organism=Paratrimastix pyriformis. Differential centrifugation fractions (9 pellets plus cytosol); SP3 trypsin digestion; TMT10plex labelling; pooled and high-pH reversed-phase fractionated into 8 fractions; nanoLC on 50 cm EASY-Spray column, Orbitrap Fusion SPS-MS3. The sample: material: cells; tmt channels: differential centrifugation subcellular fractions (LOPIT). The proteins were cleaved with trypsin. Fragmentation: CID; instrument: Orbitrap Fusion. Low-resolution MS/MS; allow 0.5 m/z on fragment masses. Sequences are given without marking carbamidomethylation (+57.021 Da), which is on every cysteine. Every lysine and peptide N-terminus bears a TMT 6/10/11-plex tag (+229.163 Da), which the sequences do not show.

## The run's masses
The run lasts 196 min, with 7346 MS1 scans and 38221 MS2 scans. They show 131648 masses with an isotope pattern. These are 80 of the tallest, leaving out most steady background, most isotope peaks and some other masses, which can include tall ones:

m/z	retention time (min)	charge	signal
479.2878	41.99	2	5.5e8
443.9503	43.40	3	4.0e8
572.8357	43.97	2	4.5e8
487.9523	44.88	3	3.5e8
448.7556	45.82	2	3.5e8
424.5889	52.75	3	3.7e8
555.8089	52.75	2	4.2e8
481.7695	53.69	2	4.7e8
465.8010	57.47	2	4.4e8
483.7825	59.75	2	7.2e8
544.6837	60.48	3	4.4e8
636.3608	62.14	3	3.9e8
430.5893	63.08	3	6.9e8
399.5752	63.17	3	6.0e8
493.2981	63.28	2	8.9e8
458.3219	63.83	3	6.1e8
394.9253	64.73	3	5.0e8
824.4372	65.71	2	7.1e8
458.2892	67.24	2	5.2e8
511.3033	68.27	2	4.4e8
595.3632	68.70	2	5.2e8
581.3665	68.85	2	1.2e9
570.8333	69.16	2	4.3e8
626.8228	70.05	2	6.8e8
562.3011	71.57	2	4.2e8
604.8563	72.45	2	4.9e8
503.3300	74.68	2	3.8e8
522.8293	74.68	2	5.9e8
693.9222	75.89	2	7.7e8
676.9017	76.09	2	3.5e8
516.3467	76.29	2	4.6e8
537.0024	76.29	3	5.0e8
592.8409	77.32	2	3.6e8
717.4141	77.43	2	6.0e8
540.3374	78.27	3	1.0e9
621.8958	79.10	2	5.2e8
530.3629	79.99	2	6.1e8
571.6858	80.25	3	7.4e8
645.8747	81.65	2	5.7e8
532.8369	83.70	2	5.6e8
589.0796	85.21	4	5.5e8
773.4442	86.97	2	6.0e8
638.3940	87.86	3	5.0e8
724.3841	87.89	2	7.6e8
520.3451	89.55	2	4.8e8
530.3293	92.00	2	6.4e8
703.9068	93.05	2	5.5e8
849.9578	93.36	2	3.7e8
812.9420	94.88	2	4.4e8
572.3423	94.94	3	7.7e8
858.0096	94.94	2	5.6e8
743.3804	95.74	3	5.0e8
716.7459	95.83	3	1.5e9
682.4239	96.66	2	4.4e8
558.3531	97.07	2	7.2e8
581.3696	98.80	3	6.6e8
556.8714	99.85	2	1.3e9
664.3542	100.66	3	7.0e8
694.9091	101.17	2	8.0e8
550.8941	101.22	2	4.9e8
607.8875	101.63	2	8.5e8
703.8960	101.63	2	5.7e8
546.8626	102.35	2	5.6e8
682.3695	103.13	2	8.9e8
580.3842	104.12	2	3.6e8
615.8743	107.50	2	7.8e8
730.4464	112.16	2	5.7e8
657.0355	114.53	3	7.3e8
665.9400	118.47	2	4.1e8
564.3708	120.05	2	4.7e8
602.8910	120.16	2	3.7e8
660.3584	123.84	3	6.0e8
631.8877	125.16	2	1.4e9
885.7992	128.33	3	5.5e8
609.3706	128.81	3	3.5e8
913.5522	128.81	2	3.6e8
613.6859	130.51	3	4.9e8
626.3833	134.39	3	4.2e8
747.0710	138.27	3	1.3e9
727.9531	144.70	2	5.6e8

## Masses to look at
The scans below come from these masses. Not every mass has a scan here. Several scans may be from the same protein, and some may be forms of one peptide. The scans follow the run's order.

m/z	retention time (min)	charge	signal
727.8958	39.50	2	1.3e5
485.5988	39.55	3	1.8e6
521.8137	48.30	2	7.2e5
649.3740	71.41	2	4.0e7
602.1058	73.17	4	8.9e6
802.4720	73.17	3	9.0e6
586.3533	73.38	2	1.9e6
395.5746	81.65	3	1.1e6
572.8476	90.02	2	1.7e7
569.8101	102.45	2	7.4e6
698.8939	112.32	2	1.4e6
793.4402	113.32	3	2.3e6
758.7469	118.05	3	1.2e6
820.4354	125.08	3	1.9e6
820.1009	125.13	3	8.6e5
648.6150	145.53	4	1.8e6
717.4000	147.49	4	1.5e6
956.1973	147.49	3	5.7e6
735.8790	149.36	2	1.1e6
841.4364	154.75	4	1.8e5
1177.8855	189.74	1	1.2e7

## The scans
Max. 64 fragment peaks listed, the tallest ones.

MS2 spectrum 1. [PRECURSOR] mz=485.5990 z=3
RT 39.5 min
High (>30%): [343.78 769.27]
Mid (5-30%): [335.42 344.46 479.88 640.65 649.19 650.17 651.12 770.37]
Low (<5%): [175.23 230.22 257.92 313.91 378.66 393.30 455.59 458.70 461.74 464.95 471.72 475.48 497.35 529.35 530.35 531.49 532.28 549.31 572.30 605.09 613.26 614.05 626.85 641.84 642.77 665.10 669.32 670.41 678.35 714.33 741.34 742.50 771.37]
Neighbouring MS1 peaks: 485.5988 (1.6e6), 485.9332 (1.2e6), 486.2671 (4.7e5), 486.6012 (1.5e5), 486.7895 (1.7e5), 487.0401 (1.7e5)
Plausible peptides:
1) YSCEPGKR (very high)
Protein: Defective in cullin neddylation protein (PAPYR_403, A0ABQ8UZF0)
Identified fragments: 335.42 = y4-NH3^2, 343.78 = y4^2, 640.65 = b7^2, 669.32 = y4-NH3, 670.41 = y4-NH3 M+1, 769.27 = b4, 770.37 = b4 M+1

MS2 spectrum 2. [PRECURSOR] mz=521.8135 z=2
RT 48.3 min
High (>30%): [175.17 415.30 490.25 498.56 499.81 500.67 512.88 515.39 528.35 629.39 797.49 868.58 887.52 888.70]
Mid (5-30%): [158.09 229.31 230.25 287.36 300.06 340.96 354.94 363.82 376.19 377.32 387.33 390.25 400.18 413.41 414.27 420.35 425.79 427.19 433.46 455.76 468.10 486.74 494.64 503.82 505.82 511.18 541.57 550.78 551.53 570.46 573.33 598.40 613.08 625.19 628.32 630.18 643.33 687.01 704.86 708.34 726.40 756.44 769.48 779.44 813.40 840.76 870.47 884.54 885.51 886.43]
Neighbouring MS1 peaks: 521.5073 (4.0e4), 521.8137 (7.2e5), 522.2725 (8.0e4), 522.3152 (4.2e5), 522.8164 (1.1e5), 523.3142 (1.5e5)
Plausible peptides:
1) GQLPTAAR (very high)
Protein: Condensin-2 complex subunit G2 (PAPYR_7994, A0ABQ8UIQ1)
Identified fragments: 158.09 = y1-NH3, 175.17 = y1, 387.33 = a2, 400.18 = y4-H2O, 415.30 = b2, 511.18 = b3-NH3, 512.88 = precursor-H2O^2, 515.39 = y5, 528.35 = b3, 628.32 = y6, 726.40 = b5, 756.44 = y7, 769.48 = a6, 779.44 = b6-H2O, 797.49 = b6, 868.58 = b7

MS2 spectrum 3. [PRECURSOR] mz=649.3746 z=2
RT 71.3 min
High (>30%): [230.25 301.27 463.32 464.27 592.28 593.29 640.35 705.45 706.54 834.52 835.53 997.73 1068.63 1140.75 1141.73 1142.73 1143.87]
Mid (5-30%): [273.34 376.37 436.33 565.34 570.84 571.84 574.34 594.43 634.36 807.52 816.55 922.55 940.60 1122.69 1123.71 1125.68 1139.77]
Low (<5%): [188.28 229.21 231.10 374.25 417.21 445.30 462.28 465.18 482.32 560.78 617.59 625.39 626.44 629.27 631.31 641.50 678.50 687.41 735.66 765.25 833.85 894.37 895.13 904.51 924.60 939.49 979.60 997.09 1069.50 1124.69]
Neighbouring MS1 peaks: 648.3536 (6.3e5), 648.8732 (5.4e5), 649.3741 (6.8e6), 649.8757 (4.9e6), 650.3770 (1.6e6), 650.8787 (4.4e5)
Plausible peptides:
1) AYELESK (very high)
Protein: Alanine transaminase (PAPYR_3344, A0ABQ8UMD4)
Identified fragments: 273.34 = a1, 301.27 = b1, 376.37 = y1, 436.33 = a2, 445.30 = y2-H2O, 463.32 = y2, 565.34 = a3, 574.34 = y3-H2O, 592.28 = y3, 593.29 = b3, 594.43 = b3 M+1, 640.35 = precursor-H2O^2, 678.50 = a4, 705.45 = y4, 807.52 = a5, 816.55 = y5-H2O, 834.52 = y5, 835.53 = b5, 904.51 = b6-H2O, 922.55 = b6, 979.60 = y6-H2O, 997.73 = y6

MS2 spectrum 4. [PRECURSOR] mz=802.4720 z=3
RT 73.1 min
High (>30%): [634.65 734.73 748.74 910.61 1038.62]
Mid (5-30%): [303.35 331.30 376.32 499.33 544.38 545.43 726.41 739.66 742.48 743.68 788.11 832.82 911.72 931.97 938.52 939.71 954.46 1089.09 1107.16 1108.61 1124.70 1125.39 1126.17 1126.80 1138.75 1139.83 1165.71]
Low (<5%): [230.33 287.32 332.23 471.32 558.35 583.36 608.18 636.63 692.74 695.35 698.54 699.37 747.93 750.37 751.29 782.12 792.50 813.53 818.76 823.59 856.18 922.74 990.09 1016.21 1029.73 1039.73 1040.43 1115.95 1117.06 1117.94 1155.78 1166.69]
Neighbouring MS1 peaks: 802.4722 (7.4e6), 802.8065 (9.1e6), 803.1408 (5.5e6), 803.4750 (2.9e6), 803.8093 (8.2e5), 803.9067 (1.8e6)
Plausible peptides:
1) TPAPVQDAEKPAPTPAK (very high)
Protein: Uncharacterized protein (PAPYR_10294, A0ABQ8UDI0)
Identified fragments: 331.30 = b1, 376.32 = y1, 471.32 = a3, 499.33 = b3, 544.38 = y3, 545.43 = y3 M+1, 634.65 = y8^2, 695.35 = b5, 734.73 = y10^2, 742.48 = y5, 748.74 = b10^2, 788.11 = b11-H2O^2, 813.53 = y6, 832.82 = b12^2, 856.18 = y12^2, 910.61 = y7, 911.72 = y7 M+1, 931.97 = b14^2, 938.52 = b7, 954.46 = y14^2, 1138.75 = b9, 1139.83 = b9 M+1

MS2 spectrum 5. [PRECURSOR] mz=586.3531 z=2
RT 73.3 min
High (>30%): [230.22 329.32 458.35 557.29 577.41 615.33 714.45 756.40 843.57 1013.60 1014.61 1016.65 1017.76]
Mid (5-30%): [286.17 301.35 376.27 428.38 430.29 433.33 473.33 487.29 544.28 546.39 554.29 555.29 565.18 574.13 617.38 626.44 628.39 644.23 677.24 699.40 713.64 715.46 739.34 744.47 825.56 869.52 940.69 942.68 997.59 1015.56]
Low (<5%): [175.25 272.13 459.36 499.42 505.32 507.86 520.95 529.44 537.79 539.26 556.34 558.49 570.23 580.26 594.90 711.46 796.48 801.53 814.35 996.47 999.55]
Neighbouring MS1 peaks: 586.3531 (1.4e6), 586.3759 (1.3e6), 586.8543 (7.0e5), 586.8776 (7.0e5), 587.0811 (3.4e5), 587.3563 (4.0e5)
Plausible peptides:
1) VVEAAGLAGR (very high)
Protein: Condensin-2 complex subunit G2 (PAPYR_7994, A0ABQ8UIQ1)
Identified fragments: 175.25 = y1, 286.17 = y3-NH3, 301.35 = a1, 329.32 = b1, 428.38 = b2, 473.33 = y5, 529.44 = a3, 539.26 = b3-H2O, 544.28 = y6, 557.29 = b3, 577.41 = precursor-H2O^2, 615.33 = y7, 628.39 = b4, 699.40 = b5, 744.47 = y8, 756.40 = b6, 843.57 = y9, 869.52 = b7, 940.69 = b8, 997.59 = b9

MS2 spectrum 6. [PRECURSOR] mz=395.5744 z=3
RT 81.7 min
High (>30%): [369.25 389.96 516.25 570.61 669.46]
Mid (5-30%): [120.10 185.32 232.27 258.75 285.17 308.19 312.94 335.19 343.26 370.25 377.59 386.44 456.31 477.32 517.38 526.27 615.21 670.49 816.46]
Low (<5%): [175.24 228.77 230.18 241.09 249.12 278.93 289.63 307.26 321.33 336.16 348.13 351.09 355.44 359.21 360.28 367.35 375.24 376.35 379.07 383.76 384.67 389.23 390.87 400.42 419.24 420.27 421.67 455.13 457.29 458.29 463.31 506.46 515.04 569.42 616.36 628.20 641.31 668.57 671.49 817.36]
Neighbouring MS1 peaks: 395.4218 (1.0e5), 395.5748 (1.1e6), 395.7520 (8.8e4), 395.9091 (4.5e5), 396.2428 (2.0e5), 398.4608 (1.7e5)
Plausible peptides:
1) LLNVFHGR (very high)
Protein: Condensin-2 complex subunit G2 (PAPYR_7994, A0ABQ8UIQ1)
Identified fragments: 120.10 = imm F, 175.24 = y1, 185.32 = y3^2, 232.27 = y2, 258.75 = y4^2, 308.19 = y5^2, 343.26 = b1, 369.25 = y3, 370.25 = y3 M+1, 389.96 = precursor-H2O^3, 456.31 = b2, 457.29 = b2 M+1, 477.32 = b6^2, 516.25 = y4, 517.38 = y4 M+1, 669.46 = b4, 670.49 = b4 M+1, 816.46 = b5, 817.36 = b5 M+1

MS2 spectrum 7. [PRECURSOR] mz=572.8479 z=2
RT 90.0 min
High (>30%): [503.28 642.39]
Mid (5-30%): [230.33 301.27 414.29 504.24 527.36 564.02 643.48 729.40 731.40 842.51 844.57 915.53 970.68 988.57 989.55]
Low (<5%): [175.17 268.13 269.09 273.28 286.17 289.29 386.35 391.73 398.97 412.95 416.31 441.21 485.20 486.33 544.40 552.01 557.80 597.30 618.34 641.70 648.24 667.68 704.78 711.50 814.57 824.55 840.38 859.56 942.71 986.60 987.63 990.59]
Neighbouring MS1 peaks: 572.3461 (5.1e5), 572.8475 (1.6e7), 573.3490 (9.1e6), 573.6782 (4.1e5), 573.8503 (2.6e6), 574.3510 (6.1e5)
Plausible peptides:
1) AILDSLQR (very high)
Protein: Alanine transaminase (PAPYR_3344, A0ABQ8UMD4)
Identified fragments: 175.17 = y1, 273.28 = a1, 286.17 = y2-NH3, 301.27 = b1, 386.35 = a2, 414.29 = b2, 486.33 = y4-NH3, 503.28 = y4, 504.24 = y4 M+1, 527.36 = b3, 564.02 = precursor-H2O^2, 618.34 = y5, 642.39 = b4, 643.48 = b4 M+1, 711.50 = b5-H2O, 729.40 = b5, 731.40 = y6, 824.55 = b6-H2O, 842.51 = b6, 844.57 = y7, 970.68 = b7

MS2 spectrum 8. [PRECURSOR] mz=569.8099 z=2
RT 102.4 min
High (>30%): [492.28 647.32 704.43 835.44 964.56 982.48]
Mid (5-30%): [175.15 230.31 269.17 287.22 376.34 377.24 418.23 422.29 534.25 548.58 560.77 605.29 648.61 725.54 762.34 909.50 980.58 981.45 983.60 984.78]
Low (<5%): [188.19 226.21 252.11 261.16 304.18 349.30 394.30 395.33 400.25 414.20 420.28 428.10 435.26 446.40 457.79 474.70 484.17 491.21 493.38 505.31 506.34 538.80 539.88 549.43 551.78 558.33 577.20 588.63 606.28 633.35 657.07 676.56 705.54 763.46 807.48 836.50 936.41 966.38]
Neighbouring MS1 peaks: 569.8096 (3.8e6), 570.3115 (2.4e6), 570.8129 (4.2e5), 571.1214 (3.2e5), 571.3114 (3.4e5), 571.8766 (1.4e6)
Plausible peptides:
1) FDIVMER (very high)
Protein: Alanine transaminase (PAPYR_3344, A0ABQ8UMD4)
Identified fragments: 175.15 = y1, 287.22 = y2-NH3, 304.18 = y2, 349.30 = a1, 377.24 = b1, 418.23 = y3-NH3, 435.26 = y3, 492.28 = b2, 493.38 = b2 M+1, 534.25 = y4, 560.77 = precursor-H2O^2, 605.29 = b3, 606.28 = b3 M+1, 647.32 = y5, 704.43 = b4, 705.54 = b4 M+1, 762.34 = y6, 763.46 = y6 M+1, 807.48 = a5, 835.44 = b5, 836.50 = b5 M+1, 964.56 = b6

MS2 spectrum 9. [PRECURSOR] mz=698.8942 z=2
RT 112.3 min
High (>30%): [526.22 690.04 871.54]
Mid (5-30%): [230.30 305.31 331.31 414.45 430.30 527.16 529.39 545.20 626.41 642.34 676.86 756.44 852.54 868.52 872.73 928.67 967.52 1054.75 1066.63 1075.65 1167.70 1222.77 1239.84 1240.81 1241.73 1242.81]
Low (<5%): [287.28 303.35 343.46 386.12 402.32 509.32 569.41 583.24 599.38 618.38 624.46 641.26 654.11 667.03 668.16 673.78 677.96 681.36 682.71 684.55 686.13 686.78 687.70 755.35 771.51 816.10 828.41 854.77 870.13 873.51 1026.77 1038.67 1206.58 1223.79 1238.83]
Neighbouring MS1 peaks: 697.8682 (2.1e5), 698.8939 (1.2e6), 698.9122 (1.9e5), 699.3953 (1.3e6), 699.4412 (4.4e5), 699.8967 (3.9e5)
Plausible peptides:
1) TVVLNN[Deamidated]GFFR (very high)
Protein: Defective in cullin neddylation protein (PAPYR_403, A0ABQ8UZF0)
Identified fragments: 303.35 = a1, 331.31 = b1, 402.32 = a2, 430.30 = b2, 509.32 = y4-NH3, 526.22 = y4, 527.16 = y4 M+1, 529.39 = b3, 624.46 = b4-H2O, 641.26 = y5, 642.34 = b4, 690.04 = precursor-H2O^2, 755.35 = y6, 756.44 = b5, 868.52 = y7, 871.54 = b6, 872.73 = b6 M+1, 928.67 = b7, 967.52 = y8, 1066.63 = y9, 1075.65 = b8, 1222.77 = b9, 1223.79 = b9 M+1

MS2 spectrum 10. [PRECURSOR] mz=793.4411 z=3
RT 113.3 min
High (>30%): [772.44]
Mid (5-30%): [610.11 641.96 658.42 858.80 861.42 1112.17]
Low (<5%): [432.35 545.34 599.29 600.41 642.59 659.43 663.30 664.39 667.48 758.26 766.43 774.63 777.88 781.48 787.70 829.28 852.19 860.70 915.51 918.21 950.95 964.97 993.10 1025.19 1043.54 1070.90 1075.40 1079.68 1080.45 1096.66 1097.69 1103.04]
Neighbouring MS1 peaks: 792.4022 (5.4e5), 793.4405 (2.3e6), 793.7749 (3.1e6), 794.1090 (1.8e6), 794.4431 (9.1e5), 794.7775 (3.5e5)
Plausible peptides:
1) TTILPPEDKFDIVM[Oxidation]ER (very high)
Protein: Alanine transaminase (PAPYR_3344, A0ABQ8UMD4)
Identified fragments: 545.34 = b3, 641.96 = y8^2, 658.42 = b4, 659.43 = b4 M+1, 663.30 = y5, 664.39 = y5 M+1, 858.80 = b11^2, 861.42 = y12^2, 1096.66 = b8

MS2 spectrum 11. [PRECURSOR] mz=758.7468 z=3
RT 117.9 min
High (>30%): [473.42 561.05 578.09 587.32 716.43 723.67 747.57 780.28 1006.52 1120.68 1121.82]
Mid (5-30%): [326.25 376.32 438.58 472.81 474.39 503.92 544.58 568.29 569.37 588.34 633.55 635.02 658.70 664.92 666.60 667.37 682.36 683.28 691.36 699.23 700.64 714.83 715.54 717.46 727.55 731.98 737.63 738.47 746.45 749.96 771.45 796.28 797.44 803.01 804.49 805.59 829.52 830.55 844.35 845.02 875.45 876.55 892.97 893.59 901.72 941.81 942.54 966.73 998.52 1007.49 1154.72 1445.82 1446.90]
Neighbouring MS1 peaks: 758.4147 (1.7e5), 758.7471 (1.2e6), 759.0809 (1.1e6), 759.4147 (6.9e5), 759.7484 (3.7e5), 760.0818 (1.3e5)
Plausible peptides:
1) QVM[Oxidation]SLAMNPDLLENPK (very high)
Protein: Alanine transaminase (PAPYR_3344, A0ABQ8UMD4)
Identified fragments: 376.32 = y1, 473.42 = y2, 474.39 = y2 M+1, 503.92 = b7^2, 561.05 = b8^2, 578.09 = y8^2, 587.32 = y3, 588.34 = y3 M+1, 635.02 = y9^2, 691.36 = b4, 700.64 = y10^2, 716.43 = y4, 717.46 = y4 M+1, 723.67 = b11^2, 780.28 = b12^2, 804.49 = b5, 805.59 = b5 M+1, 829.52 = y5, 830.55 = y5 M+1, 844.35 = b13^2, 875.45 = b6, 876.55 = b6 M+1, 901.72 = b14^2, 942.54 = y6, 1006.52 = b7, 1007.49 = b7 M+1, 1120.68 = b8, 1154.72 = y8, 1445.82 = b11

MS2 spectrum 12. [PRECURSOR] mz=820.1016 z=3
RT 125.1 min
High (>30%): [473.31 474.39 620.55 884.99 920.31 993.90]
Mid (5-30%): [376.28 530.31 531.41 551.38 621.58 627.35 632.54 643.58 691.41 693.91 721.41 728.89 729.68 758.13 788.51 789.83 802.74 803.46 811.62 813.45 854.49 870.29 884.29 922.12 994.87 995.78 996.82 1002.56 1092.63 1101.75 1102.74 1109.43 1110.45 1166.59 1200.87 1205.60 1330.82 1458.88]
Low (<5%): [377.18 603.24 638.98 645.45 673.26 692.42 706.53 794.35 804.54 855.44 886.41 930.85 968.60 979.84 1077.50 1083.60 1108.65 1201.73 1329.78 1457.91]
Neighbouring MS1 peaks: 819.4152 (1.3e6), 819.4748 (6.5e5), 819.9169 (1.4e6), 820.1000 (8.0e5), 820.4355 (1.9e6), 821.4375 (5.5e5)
Plausible peptides:
1) LQGVSCQVVEGAM[Oxidation]YAFPK (very high)
Protein: Alanine transaminase (PAPYR_3344, A0ABQ8UMD4)
Identified fragments: 376.28 = y1, 473.31 = y2, 474.39 = y2 M+1, 620.55 = y3, 621.58 = y3 M+1, 627.35 = b4, 691.41 = y4, 692.42 = y4 M+1, 693.91 = b11^2, 728.89 = y11^2, 729.68 = b12^2, 802.74 = b13^2, 854.49 = y5, 855.44 = y5 M+1, 884.29 = b14^2, 920.31 = b15^2, 993.90 = b16^2, 1002.56 = b7, 1083.60 = b8-H2O, 1329.78 = b10

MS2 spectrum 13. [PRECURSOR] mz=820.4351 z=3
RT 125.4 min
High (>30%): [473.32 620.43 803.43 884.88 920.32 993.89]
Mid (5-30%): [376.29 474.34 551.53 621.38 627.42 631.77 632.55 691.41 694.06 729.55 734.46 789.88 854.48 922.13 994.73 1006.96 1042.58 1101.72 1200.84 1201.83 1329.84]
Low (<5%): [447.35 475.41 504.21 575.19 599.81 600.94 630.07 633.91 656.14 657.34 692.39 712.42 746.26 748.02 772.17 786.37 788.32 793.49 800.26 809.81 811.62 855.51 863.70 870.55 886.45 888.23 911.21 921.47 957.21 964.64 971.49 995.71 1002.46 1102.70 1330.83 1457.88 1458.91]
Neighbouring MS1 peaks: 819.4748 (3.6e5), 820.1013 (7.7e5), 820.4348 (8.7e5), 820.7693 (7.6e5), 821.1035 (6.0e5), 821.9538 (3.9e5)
Plausible peptides:
1) LQGVSCQVVEGAM[Oxidation]YAFPK picked at isotope +1 (very high)
Protein: Alanine transaminase (PAPYR_3344, A0ABQ8UMD4)
Identified fragments: 376.29 = y1, 473.32 = y2, 474.34 = y2 M+1, 600.94 = b9^2, 620.43 = y3, 621.38 = y3 M+1, 627.42 = b4, 630.07 = y9^2, 691.41 = y4, 692.39 = y4 M+1, 694.06 = b11^2, 729.55 = b12^2, 854.48 = y5, 884.88 = b14^2, 920.32 = b15^2, 993.89 = b16^2, 1002.46 = b7, 1101.72 = b8, 1102.70 = b8 M+1, 1200.84 = b9, 1201.83 = b9 M+1, 1329.84 = b10, 1330.83 = b10 M+1, 1457.88 = b12, 1458.91 = b12 M+1

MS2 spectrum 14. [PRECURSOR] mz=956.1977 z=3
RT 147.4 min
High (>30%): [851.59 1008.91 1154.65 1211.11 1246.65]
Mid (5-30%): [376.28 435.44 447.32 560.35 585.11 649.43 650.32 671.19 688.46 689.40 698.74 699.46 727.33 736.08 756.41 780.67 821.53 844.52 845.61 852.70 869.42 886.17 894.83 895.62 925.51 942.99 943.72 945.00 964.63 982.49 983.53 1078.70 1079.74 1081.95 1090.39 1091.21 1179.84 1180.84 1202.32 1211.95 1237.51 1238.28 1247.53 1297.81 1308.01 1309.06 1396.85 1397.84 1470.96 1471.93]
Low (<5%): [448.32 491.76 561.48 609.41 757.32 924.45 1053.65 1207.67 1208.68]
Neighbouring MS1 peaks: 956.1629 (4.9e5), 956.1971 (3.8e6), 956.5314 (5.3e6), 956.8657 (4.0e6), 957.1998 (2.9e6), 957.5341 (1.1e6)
Plausible peptides:
1) EHIFLLADEVYQTNIYQLAK (very high)
Protein: Alanine transaminase (PAPYR_3344, A0ABQ8UMD4)
Identified fragments: 376.28 = y1, 435.44 = b5^2, 447.32 = y2, 448.32 = y2 M+1, 491.76 = b6^2, 560.35 = y3, 561.48 = y3 M+1, 585.11 = b8^2, 609.41 = b3, 649.43 = b9^2, 688.46 = y4, 689.40 = y4 M+1, 698.74 = b10^2, 736.08 = y10^2, 756.41 = b4, 780.67 = b11^2, 844.52 = b12^2, 851.59 = y5, 852.70 = y5 M+1, 869.42 = b5, 886.17 = b13-H2O^2, 894.83 = b13^2, 982.49 = b6, 1008.91 = b15^2, 1053.65 = b7, 1078.70 = y7, 1079.74 = y7 M+1, 1090.39 = b16^2, 1179.84 = y8, 1180.84 = y8 M+1, 1211.11 = b18^2, 1246.65 = b19^2, 1297.81 = b9, 1396.85 = b10, 1397.84 = b10 M+1, 1470.96 = y10, 1471.93 = y10 M+1

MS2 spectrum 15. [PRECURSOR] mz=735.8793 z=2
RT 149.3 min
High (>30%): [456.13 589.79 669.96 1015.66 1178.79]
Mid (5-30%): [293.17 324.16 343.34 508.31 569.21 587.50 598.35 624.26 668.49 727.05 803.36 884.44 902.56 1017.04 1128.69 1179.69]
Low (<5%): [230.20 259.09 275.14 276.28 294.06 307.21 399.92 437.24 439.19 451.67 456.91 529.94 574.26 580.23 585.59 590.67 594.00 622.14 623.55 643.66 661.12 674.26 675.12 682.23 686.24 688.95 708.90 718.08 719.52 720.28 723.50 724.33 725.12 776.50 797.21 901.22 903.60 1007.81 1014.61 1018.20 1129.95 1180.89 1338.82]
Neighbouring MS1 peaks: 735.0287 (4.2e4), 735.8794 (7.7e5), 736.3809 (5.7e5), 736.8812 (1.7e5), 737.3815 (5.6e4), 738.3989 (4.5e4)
Plausible peptides:
1) LPFSEVIYCN (very high)
Protein: Alanine transaminase (PAPYR_3344, A0ABQ8UMD4)
Identified fragments: 275.14 = y2-H2O, 293.17 = y2, 343.34 = b1, 456.13 = y3, 569.21 = y4, 587.50 = b3, 668.49 = y5, 674.26 = b4, 675.12 = b4 M+1, 727.05 = precursor-H2O^2, 797.21 = y6, 803.36 = b5, 902.56 = b6, 903.60 = b6 M+1, 1015.66 = b7, 1128.69 = y9, 1178.79 = b8, 1179.69 = b8 M+1

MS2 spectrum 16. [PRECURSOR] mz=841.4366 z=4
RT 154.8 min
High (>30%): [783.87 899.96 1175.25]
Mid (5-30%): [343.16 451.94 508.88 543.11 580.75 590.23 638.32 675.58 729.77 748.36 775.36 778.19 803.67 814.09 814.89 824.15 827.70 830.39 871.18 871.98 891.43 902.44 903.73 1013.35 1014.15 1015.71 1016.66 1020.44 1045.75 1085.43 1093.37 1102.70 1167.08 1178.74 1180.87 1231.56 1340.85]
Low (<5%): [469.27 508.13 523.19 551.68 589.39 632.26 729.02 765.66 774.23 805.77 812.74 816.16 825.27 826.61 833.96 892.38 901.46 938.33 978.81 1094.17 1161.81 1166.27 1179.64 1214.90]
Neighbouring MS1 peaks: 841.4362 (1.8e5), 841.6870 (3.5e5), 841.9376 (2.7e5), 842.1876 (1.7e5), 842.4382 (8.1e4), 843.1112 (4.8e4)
Plausible peptides:
1) LPFSEVIYCNIGNPQQLN[Deamidated]QHPITFFR (low)
2) LPFSEVIYCNIGNPQ[Deamidated]QLNQHPITFFR (very low)
3) LPFSEVIYCNIGNPQQ[Deamidated]LNQHPITFFR (very low)
4) LPFSEVIYCNIGNPQQLNQ[Deamidated]HPITFFR (very low)
Protein: Alanine transaminase (PAPYR_3344, A0ABQ8UMD4)
Identified fragments (best match): 451.94 = b6^2, 469.27 = y3, 590.23 = b8^2, 783.87 = y19^3 or b11^2, 803.67 = b5, 814.09 = y13^2, 871.18 = y14^2, 902.44 = b6, 1013.35 = y17^2, 1015.71 = b7, 1016.66 = b7 M+1, 1093.37 = y18^2 or b17-H2O^2, 1178.74 = b8, 1179.64 = b8 M+1, 1340.85 = b21^2

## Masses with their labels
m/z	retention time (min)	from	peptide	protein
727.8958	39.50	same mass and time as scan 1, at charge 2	YSCEPGKR	Defective in cullin neddylation protein (A0ABQ8UZF0)
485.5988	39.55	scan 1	YSCEPGKR	Defective in cullin neddylation protein (A0ABQ8UZF0)
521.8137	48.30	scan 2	GQLPTAAR	Condensin-2 complex subunit G2 (A0ABQ8UIQ1)
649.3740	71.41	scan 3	AYELESK	Alanine transaminase (A0ABQ8UMD4)
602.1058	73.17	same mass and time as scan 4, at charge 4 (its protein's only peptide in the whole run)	TPAPVQDAEKPAPTPAK	Uncharacterized protein (A0ABQ8UDI0) (rests on one peptide)
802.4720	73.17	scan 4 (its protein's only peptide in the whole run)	TPAPVQDAEKPAPTPAK	Uncharacterized protein (A0ABQ8UDI0) (rests on one peptide)
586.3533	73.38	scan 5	VVEAAGLAGR	Condensin-2 complex subunit G2 (A0ABQ8UIQ1)
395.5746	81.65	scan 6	LLNVFHGR	Condensin-2 complex subunit G2 (A0ABQ8UIQ1)
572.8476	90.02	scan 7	AILDSLQR	Alanine transaminase (A0ABQ8UMD4)
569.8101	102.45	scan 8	FDIVMER	Alanine transaminase (A0ABQ8UMD4)
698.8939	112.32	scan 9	TVVLNN[Deamidated]GFFR	Defective in cullin neddylation protein (A0ABQ8UZF0)
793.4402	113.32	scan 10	TTILPPEDKFDIVM[Oxidation]ER	Alanine transaminase (A0ABQ8UMD4)
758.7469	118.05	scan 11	QVM[Oxidation]SLAMNPDLLENPK	Alanine transaminase (A0ABQ8UMD4)
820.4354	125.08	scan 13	LQGVSCQVVEGAM[Oxidation]YAFPK picked at isotope +1	Alanine transaminase (A0ABQ8UMD4)
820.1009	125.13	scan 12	LQGVSCQVVEGAM[Oxidation]YAFPK	Alanine transaminase (A0ABQ8UMD4)
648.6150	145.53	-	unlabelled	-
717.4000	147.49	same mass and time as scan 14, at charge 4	EHIFLLADEVYQTNIYQLAK	Alanine transaminase (A0ABQ8UMD4)
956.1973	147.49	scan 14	EHIFLLADEVYQTNIYQLAK	Alanine transaminase (A0ABQ8UMD4)
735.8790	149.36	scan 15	LPFSEVIYCN	Alanine transaminase (A0ABQ8UMD4)
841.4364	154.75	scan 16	LPFSEVIYCNIGNPQQLN[Deamidated]QHPITFFR (site uncertain)	Alanine transaminase (A0ABQ8UMD4)
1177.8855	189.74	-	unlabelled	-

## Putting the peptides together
- Scans 1 and 9: 2 peptides of Defective in cullin neddylation protein (PAPYR_403, A0ABQ8UZF0). These scans cover residues 36-45 and 191-198 of its 288 residues.
- Scans 2, 5 and 6: 3 peptides of Condensin-2 complex subunit G2 (PAPYR_7994, A0ABQ8UIQ1). These scans cover residues 252-259, 313-320 and 829-838 of its 1110 residues.
- Scans 3, 7, 8, 10, 11, 12, 13, 14, 15 and 16: 9 peptides of Alanine transaminase (PAPYR_3344, A0ABQ8UMD4). These scans cover residues 31-37, 44-85, 251-270, 364-371, 383-400 and 451-466 of its 479 residues.